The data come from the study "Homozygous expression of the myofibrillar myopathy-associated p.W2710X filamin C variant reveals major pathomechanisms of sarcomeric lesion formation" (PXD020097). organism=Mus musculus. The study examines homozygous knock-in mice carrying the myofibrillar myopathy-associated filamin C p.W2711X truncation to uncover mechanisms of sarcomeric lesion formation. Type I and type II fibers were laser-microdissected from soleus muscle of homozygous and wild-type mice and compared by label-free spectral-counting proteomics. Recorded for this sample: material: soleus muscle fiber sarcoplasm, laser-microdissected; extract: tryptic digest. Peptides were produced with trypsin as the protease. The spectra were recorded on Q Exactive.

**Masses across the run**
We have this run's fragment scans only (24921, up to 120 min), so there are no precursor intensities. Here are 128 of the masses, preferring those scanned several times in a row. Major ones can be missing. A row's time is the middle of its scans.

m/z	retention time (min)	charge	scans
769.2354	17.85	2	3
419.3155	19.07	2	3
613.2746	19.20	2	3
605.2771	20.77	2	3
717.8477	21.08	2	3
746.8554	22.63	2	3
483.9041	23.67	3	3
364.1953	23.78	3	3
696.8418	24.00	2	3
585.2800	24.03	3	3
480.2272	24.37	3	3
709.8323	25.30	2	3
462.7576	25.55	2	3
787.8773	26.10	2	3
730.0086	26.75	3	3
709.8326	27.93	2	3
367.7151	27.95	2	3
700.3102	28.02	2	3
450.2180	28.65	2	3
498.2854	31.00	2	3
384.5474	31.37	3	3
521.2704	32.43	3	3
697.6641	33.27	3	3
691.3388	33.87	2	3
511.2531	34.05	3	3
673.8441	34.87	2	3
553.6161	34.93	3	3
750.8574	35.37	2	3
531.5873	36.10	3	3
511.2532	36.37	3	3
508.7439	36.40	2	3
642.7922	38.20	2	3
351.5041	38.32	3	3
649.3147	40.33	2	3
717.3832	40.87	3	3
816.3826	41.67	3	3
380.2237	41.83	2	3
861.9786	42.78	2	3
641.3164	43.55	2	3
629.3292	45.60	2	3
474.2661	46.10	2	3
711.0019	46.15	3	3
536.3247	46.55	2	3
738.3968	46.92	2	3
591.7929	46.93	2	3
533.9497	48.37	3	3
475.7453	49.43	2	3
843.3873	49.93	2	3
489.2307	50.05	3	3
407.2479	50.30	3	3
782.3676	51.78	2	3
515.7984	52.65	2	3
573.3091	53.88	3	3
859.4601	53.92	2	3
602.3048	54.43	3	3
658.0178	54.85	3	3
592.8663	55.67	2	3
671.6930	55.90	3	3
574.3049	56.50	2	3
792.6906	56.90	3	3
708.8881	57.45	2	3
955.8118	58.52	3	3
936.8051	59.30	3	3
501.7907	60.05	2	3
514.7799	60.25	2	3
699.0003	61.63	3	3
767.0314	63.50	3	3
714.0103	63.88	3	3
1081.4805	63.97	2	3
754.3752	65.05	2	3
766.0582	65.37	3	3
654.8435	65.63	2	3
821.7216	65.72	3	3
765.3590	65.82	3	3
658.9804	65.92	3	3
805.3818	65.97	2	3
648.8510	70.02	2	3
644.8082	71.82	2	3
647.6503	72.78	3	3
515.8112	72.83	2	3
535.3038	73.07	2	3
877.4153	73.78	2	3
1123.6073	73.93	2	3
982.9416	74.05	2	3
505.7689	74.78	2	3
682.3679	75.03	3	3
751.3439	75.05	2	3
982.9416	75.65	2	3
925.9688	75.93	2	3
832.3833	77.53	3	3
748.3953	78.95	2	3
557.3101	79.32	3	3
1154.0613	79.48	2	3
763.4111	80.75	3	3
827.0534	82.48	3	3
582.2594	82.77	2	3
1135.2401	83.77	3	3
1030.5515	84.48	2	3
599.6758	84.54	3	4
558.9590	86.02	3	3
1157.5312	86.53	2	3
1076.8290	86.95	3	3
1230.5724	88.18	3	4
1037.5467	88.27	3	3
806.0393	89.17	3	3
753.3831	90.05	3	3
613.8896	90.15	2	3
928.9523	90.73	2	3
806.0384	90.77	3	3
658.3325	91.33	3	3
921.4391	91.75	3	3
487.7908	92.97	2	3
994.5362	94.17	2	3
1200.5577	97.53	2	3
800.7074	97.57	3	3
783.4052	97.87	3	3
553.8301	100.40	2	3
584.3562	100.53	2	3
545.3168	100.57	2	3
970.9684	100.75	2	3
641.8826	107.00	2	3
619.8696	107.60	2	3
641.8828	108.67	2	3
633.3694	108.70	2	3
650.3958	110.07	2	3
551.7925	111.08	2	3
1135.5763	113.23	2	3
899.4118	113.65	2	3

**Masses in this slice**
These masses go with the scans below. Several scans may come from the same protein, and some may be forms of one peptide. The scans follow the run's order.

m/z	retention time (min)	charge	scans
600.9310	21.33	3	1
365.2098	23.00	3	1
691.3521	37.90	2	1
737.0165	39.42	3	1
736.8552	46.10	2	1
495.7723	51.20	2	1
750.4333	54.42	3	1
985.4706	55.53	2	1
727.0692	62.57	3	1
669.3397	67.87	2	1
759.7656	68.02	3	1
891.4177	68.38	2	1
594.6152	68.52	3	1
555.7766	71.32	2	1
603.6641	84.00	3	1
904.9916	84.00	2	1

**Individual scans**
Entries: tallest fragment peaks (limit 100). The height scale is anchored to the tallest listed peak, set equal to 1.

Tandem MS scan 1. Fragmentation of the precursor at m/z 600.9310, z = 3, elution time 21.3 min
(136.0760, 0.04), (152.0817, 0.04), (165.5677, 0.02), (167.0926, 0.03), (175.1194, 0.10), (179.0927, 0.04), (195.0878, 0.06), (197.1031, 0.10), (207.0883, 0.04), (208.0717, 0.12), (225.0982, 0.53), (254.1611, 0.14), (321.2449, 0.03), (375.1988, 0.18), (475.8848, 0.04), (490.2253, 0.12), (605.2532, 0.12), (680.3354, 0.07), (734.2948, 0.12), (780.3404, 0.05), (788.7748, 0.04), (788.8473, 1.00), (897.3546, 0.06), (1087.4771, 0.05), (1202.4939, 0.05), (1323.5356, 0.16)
Ions assigned: [(175.12, "y1"), (375.20, "y3"), (490.23, "y4"), (605.25, "y5"), (734.29, "y6"), (897.35, "y7"), (1323.54, "y11"), (788.85, "y13++"), (225.10, "b2"), (780.34, "y13-NH3++"), (207.09, "b2-H2O"), (197.10, "a2"), (254.16, "internal PR"), (680.34, "internal PRPAEE"), (136.08, "Imm-Y")]
Ranking:
* SHPRPAEEYEDDAER	high
Protein: Titin (Ttn, A2ASS6)

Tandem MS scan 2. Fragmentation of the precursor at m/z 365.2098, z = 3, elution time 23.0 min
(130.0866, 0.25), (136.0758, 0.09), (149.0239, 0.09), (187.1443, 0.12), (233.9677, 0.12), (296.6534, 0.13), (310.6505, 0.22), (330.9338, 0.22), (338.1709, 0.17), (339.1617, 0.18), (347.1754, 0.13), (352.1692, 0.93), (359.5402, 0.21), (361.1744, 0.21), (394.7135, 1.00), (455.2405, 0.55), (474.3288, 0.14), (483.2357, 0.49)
Ions assigned: [(187.14, "y3++"), (474.33, "y4"), (483.24, "b3"), (310.65, "b4++"), (361.17, "b5++"), (130.09, "y1-NH3"), (352.17, "b5-H2O++"), (455.24, "a3"), (136.08, "Imm-Y")]
Ranking:
* RYYHTLIK	fairly high
Protein: Titin (Ttn, A2ASS6)

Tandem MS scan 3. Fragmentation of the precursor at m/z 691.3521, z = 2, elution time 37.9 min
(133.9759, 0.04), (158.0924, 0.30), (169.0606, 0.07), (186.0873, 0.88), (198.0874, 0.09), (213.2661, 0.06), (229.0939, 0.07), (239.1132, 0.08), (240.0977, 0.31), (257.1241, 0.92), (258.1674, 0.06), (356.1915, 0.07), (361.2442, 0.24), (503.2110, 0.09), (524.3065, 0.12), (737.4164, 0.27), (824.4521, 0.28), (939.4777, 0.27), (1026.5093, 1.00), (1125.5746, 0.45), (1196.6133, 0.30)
Ions assigned: [(361.24, "y3"), (524.31, "y4"), (737.42, "y6"), (824.45, "y7"), (939.48, "y8"), (1026.51, "y9"), (1125.57, "y10"), (1196.61, "y11"), (186.09, "b2"), (257.12, "b3"), (356.19, "b4"), (169.06, "b2-NH3"), (239.11, "b3-H2O"), (240.10, "b3-NH3"), (158.09, "a2")]
Ranking:
* NAAVSDSGK(fo)YTIK	fairly high
Protein: Titin (Ttn, A2ASS6)

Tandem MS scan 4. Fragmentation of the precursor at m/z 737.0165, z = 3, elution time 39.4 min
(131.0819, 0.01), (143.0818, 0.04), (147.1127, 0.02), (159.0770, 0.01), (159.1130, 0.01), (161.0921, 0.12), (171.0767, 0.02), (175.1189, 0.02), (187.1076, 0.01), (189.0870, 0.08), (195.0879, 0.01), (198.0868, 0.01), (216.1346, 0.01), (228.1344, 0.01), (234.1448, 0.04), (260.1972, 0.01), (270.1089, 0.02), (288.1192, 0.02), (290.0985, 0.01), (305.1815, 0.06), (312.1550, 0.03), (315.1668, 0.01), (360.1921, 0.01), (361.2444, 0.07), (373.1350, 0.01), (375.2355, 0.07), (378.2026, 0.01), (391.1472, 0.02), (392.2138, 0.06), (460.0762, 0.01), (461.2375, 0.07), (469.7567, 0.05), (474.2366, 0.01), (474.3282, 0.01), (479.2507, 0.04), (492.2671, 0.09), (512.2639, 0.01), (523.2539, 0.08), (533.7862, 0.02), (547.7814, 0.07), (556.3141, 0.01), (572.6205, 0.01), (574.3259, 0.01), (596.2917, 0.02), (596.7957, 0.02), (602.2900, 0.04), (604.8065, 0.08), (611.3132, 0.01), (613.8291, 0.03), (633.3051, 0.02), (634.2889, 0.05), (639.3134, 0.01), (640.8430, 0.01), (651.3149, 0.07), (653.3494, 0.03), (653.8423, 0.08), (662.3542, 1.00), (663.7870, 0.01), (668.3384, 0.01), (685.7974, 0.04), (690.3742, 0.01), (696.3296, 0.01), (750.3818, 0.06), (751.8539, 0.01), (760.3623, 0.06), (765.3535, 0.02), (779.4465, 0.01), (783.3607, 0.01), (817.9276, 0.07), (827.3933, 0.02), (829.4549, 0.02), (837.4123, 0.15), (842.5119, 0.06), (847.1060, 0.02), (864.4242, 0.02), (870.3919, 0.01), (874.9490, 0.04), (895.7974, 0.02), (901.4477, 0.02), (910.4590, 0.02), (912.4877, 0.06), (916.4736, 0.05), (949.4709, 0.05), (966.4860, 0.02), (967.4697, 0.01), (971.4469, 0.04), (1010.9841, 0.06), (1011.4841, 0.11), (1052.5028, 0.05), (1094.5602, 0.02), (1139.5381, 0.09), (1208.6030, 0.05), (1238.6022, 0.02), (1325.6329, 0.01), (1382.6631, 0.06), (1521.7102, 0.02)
Ions assigned: [(147.11, "y1"), (234.14, "y2"), (305.18, "y3"), (392.21, "y4"), (523.25, "y5"), (651.31, "y6"), (750.38, "y7"), (837.41, "y8"), (1052.50, "y10"), (1139.54, "y11"), (1238.60, "y12"), (1325.63, "y13"), (1382.66, "y14"), (760.36, "y15++"), (967.47, "y19++"), (1010.98, "y20++"), (189.09, "b2"), (391.15, "b4"), (827.39, "b8"), (971.45, "b10"), (216.13, "y2-H2O"), (633.31, "y6-H2O"), (634.29, "y6-NH3"), (474.24, "y9-H2O++"), (751.85, "y15-NH3++"), (901.45, "y18-NH3++"), (171.08, "b2-H2O"), (373.14, "b4-H2O"), (161.09, "a2"), (290.10, "internal SSD"), (315.17, "internal QSV"), (1011.48, "y20++ iso1")]
Ranking:
* TSSDVSLHGSVSSQSVQMSASK	high
Protein: Titin (Ttn, A2ASS6)

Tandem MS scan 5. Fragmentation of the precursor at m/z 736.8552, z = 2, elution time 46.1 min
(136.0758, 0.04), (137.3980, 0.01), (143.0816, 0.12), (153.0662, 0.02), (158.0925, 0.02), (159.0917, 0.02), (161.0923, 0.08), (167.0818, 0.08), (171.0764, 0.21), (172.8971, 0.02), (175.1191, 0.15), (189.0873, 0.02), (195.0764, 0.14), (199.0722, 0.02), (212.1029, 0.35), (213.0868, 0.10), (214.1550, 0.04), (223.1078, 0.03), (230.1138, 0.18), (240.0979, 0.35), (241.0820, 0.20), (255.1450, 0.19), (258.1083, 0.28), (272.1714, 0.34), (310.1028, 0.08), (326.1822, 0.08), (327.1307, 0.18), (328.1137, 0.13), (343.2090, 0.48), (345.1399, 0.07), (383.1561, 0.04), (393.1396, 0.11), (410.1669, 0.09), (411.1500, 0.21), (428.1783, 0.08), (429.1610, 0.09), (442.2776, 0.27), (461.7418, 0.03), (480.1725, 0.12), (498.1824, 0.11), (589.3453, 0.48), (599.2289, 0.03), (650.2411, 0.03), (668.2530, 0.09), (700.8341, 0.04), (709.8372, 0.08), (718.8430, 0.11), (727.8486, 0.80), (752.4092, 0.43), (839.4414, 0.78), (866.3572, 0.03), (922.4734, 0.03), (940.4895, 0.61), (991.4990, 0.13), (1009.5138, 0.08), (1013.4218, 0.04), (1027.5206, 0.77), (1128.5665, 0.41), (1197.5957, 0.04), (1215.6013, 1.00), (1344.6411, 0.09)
Ions assigned: [(175.12, "y1"), (272.17, "y2"), (343.21, "y3"), (442.28, "y4"), (589.35, "y5"), (752.41, "y6"), (839.44, "y7"), (940.49, "y8"), (1027.52, "y9"), (1128.57, "y10"), (1215.60, "y11"), (1344.64, "y12"), (258.11, "b2"), (345.14, "b3"), (158.09, "y1-NH3"), (255.15, "y2-NH3"), (326.18, "y3-NH3"), (922.47, "y8-H2O"), (461.74, "y8-H2O++"), (1009.51, "y9-H2O"), (1197.60, "y11-H2O"), (240.10, "b2-H2O"), (241.08, "b2-NH3"), (327.13, "b3-H2O"), (328.11, "b3-NH3"), (428.18, "b4-H2O"), (429.16, "b4-NH3"), (866.36, "b8-H2O"), (1013.42, "b9-H2O"), (230.11, "a2"), (727.85, "precursor-H2O++"), (161.09, "internal ST-CO"), (171.08, "internal ST-H2O"), (189.09, "internal ST"), (136.08, "Imm-Y")]
Ranking:
* QESTSTSYFVAPR	high
Protein: Synaptopodin-2 (Synpo2, Q91YE8)

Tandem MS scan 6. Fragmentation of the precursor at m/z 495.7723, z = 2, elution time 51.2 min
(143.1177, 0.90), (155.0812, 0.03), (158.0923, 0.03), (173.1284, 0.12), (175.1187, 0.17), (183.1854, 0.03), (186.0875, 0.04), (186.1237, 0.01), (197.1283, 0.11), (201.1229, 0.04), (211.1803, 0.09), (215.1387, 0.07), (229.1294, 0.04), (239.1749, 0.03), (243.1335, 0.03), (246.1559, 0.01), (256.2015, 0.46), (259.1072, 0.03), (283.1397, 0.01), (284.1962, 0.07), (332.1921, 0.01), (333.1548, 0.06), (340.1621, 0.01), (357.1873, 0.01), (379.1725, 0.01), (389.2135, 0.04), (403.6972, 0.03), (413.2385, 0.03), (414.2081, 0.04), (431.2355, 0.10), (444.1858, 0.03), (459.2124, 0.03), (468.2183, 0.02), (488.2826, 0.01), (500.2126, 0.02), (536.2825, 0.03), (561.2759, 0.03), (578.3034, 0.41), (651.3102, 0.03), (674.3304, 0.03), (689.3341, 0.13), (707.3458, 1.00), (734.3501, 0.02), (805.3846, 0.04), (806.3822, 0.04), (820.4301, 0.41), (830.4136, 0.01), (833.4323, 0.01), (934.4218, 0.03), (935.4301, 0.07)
Ions assigned: [(175.12, "y1"), (246.16, "y2"), (431.24, "y4"), (578.30, "y5"), (707.35, "y6"), (820.43, "y7"), (284.20, "b2"), (413.24, "b3"), (158.09, "y1-NH3"), (229.13, "y2-NH3"), (357.19, "y3-NH3"), (414.21, "y4-NH3"), (561.28, "y5-NH3"), (689.33, "y6-H2O"), (143.12, "a1"), (256.20, "a2"), (186.09, "internal GQ"), (215.14, "internal IE-CO"), (243.13, "internal IE"), (333.15, "internal FGQ")]
Ranking:
* (cam)-IIEFGQAR	fairly high
Protein: Titin (Ttn, A2ASS6)

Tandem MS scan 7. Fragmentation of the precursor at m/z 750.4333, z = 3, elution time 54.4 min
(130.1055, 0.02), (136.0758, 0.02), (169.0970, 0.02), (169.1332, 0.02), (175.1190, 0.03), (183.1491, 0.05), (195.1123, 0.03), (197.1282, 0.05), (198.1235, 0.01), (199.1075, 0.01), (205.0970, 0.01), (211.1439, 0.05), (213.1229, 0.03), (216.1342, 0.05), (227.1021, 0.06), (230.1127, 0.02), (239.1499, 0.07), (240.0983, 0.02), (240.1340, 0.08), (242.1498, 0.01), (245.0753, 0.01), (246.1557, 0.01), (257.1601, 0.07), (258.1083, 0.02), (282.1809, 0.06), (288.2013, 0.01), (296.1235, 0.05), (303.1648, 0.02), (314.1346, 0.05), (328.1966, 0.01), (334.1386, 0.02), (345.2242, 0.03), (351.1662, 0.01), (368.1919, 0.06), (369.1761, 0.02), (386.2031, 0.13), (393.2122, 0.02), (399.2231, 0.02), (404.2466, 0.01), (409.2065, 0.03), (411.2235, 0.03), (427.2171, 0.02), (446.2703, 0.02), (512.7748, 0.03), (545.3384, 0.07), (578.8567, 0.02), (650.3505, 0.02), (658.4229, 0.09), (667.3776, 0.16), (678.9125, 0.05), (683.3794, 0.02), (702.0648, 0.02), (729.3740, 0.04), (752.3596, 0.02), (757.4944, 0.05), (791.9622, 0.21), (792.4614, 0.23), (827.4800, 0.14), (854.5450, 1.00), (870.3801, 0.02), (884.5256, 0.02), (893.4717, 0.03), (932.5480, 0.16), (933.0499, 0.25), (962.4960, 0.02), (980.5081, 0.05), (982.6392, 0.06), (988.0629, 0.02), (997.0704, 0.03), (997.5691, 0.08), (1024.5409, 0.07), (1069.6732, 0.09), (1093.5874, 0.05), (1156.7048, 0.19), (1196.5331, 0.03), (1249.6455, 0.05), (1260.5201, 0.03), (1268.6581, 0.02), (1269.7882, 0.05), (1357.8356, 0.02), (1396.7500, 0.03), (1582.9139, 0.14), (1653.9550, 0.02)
Ions assigned: [(175.12, "y1"), (288.20, "y2"), (345.22, "y3"), (446.27, "y4"), (545.34, "y5"), (658.42, "y6"), (757.49, "y7"), (854.55, "y8"), (982.64, "y9"), (1069.67, "y10"), (1156.70, "y11"), (578.86, "y11++"), (1269.79, "y12"), (678.91, "y13++"), (1582.91, "y15"), (791.96, "y15++"), (1653.96, "y16"), (827.48, "y16++"), (932.55, "y18++"), (997.07, "y19++"), (257.16, "b2"), (386.20, "b3"), (667.38, "b6"), (893.47, "b8"), (980.51, "b9"), (1093.59, "b10"), (328.20, "y3-NH3"), (988.06, "y19-H2O++"), (239.15, "b2-H2O"), (240.13, "b2-NH3"), (368.19, "b3-H2O"), (369.18, "b3-NH3"), (650.35, "b6-NH3"), (962.50, "b9-H2O"), (1249.65, "b12-H2O"), (169.10, "internal AP"), (169.13, "internal PV-CO"), (183.15, "internal PI-CO"), (197.13, "internal PV"), (198.12, "internal SK-H2O"), (199.11, "internal EP-CO"), (211.14, "internal PI"), (216.13, "internal SK"), (227.10, "internal EP"), (230.11, "internal QE-CO"), (240.10, "internal QE-H2O"), (258.11, "internal QE"), (282.18, "internal PIA"), (296.12, "internal PES-H2O"), (303.16, "internal SSK"), (314.13, "internal PES"), (411.22, "internal EPIA"), (427.22, "internal PESI"), (792.46, "y15++ iso1"), (933.05, "y18++ iso1")]
Ranking:
* KQEPIAPESISSKPVIVTGLR	high
Protein: Titin (Ttn, A2ASS6)

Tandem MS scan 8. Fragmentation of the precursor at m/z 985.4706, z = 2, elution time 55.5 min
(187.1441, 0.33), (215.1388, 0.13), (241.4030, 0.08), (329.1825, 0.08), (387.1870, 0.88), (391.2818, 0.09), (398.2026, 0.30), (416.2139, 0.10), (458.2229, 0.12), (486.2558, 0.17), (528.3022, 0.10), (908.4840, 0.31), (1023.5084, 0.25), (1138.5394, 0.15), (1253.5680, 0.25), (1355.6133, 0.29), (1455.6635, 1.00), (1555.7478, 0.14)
Ions assigned: [(908.48, "y8"), (1023.51, "y9"), (1138.54, "y10"), (1253.57, "y11"), (1455.66, "y13"), (215.14, "b2"), (329.18, "b3"), (416.21, "b4"), (398.20, "b4-H2O"), (187.14, "a2")]
Ranking:
* TINSVTTDDDAEYTVVAR	fairly high
Protein: Titin (Ttn, A2ASS6)

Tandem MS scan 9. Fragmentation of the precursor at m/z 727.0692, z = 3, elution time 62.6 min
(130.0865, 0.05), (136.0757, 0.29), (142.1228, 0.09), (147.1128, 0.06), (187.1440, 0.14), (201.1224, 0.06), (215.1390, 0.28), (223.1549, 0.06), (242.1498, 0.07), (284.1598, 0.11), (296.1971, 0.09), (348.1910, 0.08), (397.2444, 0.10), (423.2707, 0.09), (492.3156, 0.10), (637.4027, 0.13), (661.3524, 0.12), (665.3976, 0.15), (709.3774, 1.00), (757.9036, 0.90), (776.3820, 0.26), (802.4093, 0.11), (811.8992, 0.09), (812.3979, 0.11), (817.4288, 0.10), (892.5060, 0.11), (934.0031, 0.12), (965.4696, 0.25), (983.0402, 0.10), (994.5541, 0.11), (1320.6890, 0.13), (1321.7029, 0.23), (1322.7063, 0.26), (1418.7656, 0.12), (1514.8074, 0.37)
Ions assigned: [(147.11, "y1"), (892.51, "y7"), (1320.69, "y11"), (709.38, "y12++"), (1514.81, "y13"), (757.90, "y13++"), (983.04, "y17++"), (215.14, "b2"), (665.40, "b6"), (130.09, "y1-NH3"), (661.35, "y5-NH3"), (817.43, "y14-H2O++"), (296.20, "b3-H2O"), (397.24, "b4-H2O"), (187.14, "a2"), (637.40, "a6"), (201.12, "internal TV")]
Ranking:
* LTVTLHPPPTETTLRPMFK	fairly high
Protein: Titin (Ttn, A2ASS6)

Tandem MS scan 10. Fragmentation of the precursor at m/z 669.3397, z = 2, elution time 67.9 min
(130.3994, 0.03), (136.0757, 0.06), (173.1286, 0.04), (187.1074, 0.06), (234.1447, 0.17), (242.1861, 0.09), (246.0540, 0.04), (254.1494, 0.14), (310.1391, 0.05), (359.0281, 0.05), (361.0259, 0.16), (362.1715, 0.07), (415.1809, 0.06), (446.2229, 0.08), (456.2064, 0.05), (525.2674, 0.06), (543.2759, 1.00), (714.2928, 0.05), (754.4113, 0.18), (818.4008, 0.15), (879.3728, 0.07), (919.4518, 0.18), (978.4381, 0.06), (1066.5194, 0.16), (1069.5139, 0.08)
Ions assigned: [(234.14, "y2"), (446.22, "y4"), (543.28, "y5"), (818.40, "y7"), (919.45, "y8"), (1066.52, "y9"), (525.27, "y5-H2O"), (254.15, "b3-H2O"), (310.14, "internal PPD")]
Ranking:
* ASLFTFQPPDSK	high
Protein: Synaptopodin-2 (Synpo2, Q91YE8)

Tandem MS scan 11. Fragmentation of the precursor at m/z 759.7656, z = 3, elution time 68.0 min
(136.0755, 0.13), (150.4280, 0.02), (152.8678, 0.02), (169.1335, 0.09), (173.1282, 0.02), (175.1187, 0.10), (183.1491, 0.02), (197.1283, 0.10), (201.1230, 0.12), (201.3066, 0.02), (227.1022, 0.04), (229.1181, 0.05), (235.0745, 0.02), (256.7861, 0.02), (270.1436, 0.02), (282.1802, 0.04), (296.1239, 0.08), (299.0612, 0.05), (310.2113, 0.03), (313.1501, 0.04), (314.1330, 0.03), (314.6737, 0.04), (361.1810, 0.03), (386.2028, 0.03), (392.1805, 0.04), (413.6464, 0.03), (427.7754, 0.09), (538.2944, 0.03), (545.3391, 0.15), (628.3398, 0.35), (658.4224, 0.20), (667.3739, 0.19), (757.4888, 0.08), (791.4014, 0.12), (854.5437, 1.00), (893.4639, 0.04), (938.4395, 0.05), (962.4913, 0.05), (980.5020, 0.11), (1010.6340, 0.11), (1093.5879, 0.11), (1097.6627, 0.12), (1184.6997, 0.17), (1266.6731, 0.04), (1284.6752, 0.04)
Compared with scan 7, the neutral mass is about 28.00 Da heavier. The peaks in common include that scan's b8, b9, b10, y1, y5, y6, y7 and y8. Shifted by that mass: scan 7's y9 to 1010.63, y10 to 1097.66, y11 to 1184.70.
Ions assigned: [(175.12, "y1"), (545.34, "y5"), (658.42, "y6"), (757.49, "y7"), (854.54, "y8"), (427.78, "y8++"), (1010.63, "y9"), (1097.66, "y10"), (1184.70, "y11"), (386.20, "b3"), (667.37, "b6"), (893.46, "b8"), (980.50, "b9"), (1093.59, "b10"), (962.49, "b9-H2O"), (538.29, "b10-H2O++"), (169.13, "internal PV-CO"), (173.13, "internal SI-CO"), (197.13, "internal PV"), (201.12, "internal SI"), (227.10, "internal EP"), (282.18, "internal PIA"), (296.12, "internal PES-H2O"), (310.21, "internal PVI"), (314.13, "internal PES")]
Ranking:
* KQEPIAPESISSK(fo)PVIVTGLR	fairly high
Protein: Titin (Ttn, A2ASS6)

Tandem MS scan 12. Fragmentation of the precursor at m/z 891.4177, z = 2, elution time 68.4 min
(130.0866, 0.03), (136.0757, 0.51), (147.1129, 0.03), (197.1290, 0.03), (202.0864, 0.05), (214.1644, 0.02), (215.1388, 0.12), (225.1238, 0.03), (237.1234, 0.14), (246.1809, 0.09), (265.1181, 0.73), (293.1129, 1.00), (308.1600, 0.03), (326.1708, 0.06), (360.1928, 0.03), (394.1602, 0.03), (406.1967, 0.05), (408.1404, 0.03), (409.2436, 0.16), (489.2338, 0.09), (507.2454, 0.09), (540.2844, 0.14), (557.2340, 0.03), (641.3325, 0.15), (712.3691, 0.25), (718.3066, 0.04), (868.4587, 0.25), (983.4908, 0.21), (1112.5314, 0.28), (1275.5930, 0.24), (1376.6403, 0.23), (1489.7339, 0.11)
Ions assigned: [(147.11, "y1"), (246.18, "y2"), (409.24, "y3"), (540.28, "y4"), (641.33, "y5"), (712.37, "y6"), (868.46, "y8"), (983.49, "y9"), (1112.53, "y10"), (1275.59, "y11"), (1376.64, "y12"), (1489.73, "y13"), (293.11, "b2"), (406.20, "b3"), (507.25, "b4"), (130.09, "y1-NH3"), (489.23, "b4-H2O"), (265.12, "a2"), (197.13, "internal IT-H2O"), (215.14, "internal IT"), (394.16, "internal TYE"), (408.14, "internal YED"), (136.08, "Imm-Y")]
Ranking:
* YEITYEDGVATMYVK	high
Protein: Titin (Ttn, A2ASS6)

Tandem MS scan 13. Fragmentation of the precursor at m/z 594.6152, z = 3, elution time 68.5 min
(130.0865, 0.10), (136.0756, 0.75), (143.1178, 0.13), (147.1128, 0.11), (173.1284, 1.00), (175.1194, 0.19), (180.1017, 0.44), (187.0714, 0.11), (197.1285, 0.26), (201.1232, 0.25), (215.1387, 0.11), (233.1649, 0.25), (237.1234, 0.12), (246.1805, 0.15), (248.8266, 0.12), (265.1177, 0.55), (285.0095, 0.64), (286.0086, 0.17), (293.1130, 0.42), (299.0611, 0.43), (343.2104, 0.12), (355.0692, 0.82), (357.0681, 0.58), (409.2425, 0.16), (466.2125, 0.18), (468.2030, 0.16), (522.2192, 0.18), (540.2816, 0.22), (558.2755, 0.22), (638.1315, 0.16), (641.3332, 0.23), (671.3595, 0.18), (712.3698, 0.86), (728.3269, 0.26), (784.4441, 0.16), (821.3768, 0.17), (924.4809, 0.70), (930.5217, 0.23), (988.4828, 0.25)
The same neutral mass as scan 12, in a different charge state and at about the same time. Recurring here: that scan's b2, y1, y2, y3, y4, y5 and y6.
Ions assigned: [(147.11, "y1"), (246.18, "y2"), (409.24, "y3"), (540.28, "y4"), (641.33, "y5"), (712.37, "y6"), (293.11, "b2"), (130.09, "y1-NH3"), (265.12, "a2"), (136.08, "Imm-Y")]
Ranking:
* YEITYEDGVATMYVK	high
Protein: Titin (Ttn, A2ASS6)

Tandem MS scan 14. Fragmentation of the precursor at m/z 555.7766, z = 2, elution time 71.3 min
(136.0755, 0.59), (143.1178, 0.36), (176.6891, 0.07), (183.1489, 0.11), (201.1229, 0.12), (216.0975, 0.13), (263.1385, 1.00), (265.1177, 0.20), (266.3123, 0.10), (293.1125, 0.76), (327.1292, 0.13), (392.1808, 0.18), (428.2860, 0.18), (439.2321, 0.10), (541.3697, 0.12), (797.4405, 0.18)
Ions assigned: [(263.14, "y2"), (293.11, "b2"), (392.18, "b3"), (265.12, "a2"), (201.12, "internal LS"), (216.10, "internal SQ"), (136.08, "Imm-Y")]
Ranking:
* YEVLSQQPF	low
Protein: Titin (Ttn, A2ASS6), if the peptide is right

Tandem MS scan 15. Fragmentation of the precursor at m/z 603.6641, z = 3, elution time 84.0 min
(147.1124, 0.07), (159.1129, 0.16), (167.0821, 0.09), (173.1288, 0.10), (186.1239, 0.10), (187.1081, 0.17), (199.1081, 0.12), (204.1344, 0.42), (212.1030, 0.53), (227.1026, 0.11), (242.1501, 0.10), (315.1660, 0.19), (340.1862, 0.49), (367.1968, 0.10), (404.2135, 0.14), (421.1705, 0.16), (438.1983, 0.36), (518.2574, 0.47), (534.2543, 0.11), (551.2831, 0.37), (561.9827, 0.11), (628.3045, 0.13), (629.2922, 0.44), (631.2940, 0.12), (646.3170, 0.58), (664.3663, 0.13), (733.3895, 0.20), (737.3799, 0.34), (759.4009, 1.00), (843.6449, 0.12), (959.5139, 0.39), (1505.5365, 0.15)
Ions assigned: [(147.11, "y1"), (204.13, "y2"), (404.21, "y4"), (518.26, "y5"), (646.32, "y6"), (759.40, "y7"), (959.51, "y9"), (187.11, "b2"), (737.38, "b7"), (186.12, "y2-H2O"), (315.17, "y3-H2O"), (628.30, "y6-H2O"), (629.29, "y6-NH3"), (159.11, "a2"), (199.11, "internal PE-CO"), (212.10, "internal PN"), (227.10, "internal PE"), (242.15, "internal LQ"), (340.19, "internal PEL"), (438.20, "internal PNPE"), (551.28, "internal PNPEL"), (664.37, "internal PNPELL")]
Ranking:
* VSPNPELLSLLQNAEGK	high
Protein: Synaptopodin-2 (Synpo2, Q91YE8)

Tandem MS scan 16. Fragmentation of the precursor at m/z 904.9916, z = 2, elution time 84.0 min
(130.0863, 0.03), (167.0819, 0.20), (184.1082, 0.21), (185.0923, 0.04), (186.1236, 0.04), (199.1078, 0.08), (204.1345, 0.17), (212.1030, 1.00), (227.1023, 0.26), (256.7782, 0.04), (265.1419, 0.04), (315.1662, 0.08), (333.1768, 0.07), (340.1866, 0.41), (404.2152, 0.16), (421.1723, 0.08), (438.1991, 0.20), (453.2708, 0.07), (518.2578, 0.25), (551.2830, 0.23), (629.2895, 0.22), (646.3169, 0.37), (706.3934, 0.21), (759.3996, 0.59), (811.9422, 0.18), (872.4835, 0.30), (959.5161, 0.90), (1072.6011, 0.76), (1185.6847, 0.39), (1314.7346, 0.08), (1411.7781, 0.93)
The same neutral mass as scan 15, at another charge and at about the same time. The peaks in common include that scan's y2, y4, y5, y6, y7 and y9.
Ions assigned: [(204.13, "y2"), (333.18, "y3"), (404.22, "y4"), (518.26, "y5"), (646.32, "y6"), (759.40, "y7"), (872.48, "y8"), (959.52, "y9"), (1072.60, "y10"), (1185.68, "y11"), (1314.73, "y12"), (1411.78, "y13"), (706.39, "y13++"), (811.94, "y15++"), (130.09, "y1-NH3"), (186.12, "y2-H2O"), (315.17, "y3-H2O"), (629.29, "y6-NH3"), (167.08, "internal SP-H2O"), (184.11, "internal PN-CO"), (185.09, "internal SP"), (199.11, "internal PE-CO"), (212.10, "internal PN"), (227.10, "internal PE"), (340.19, "internal PEL"), (438.20, "internal PNPE"), (453.27, "internal PELL"), (551.28, "internal PNPEL")]
Ranking:
* VSPNPELLSLLQNAEGK	high
Protein: Synaptopodin-2 (Synpo2, Q91YE8)

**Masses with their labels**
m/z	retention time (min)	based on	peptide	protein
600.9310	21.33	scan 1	SHPRPAEEYEDDAER	Ttn
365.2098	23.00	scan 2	RYYHTLIK	Ttn
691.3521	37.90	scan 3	NAAVSDSGK(fo)YTIK	Ttn
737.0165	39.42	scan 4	TSSDVSLHGSVSSQSVQMSASK	Ttn
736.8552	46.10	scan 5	QESTSTSYFVAPR	Synpo2
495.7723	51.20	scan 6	(cam)-IIEFGQAR	Ttn
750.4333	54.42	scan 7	KQEPIAPESISSKPVIVTGLR	Ttn
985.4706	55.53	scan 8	TINSVTTDDDAEYTVVAR	Ttn
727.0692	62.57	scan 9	LTVTLHPPPTETTLRPMFK	Ttn
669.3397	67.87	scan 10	ASLFTFQPPDSK	Synpo2
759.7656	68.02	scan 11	KQEPIAPESISSK(fo)PVIVTGLR	Ttn
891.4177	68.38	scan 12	YEITYEDGVATMYVK	Ttn
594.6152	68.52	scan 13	YEITYEDGVATMYVK	Ttn
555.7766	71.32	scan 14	YEVLSQQPF (uncertain)	Ttn, if the peptide is right
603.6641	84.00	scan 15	VSPNPELLSLLQNAEGK	Synpo2
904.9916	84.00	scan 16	VSPNPELLSLLQNAEGK	Synpo2

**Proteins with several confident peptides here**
- Scans 1, 2, 3, 4, 6, 7, 8, 9, 11, 12 and 13: 9 peptides of Titin (Ttn, A2ASS6). These scans cover residues 33178-33185, 33313-33320, 33404-33418, 33539-33556, 33568-33586, 34081-34095, 34628-34648, 34984-34996 and 35027-35048 of its 35213 residues. Scan 14 may belong here too.
- Scans 5, 10, 15 and 16: 3 peptides of Synaptopodin-2 (Synpo2, Q91YE8). These scans cover residues 696-712, 967-978 and 1053-1065 of its 1087 residues.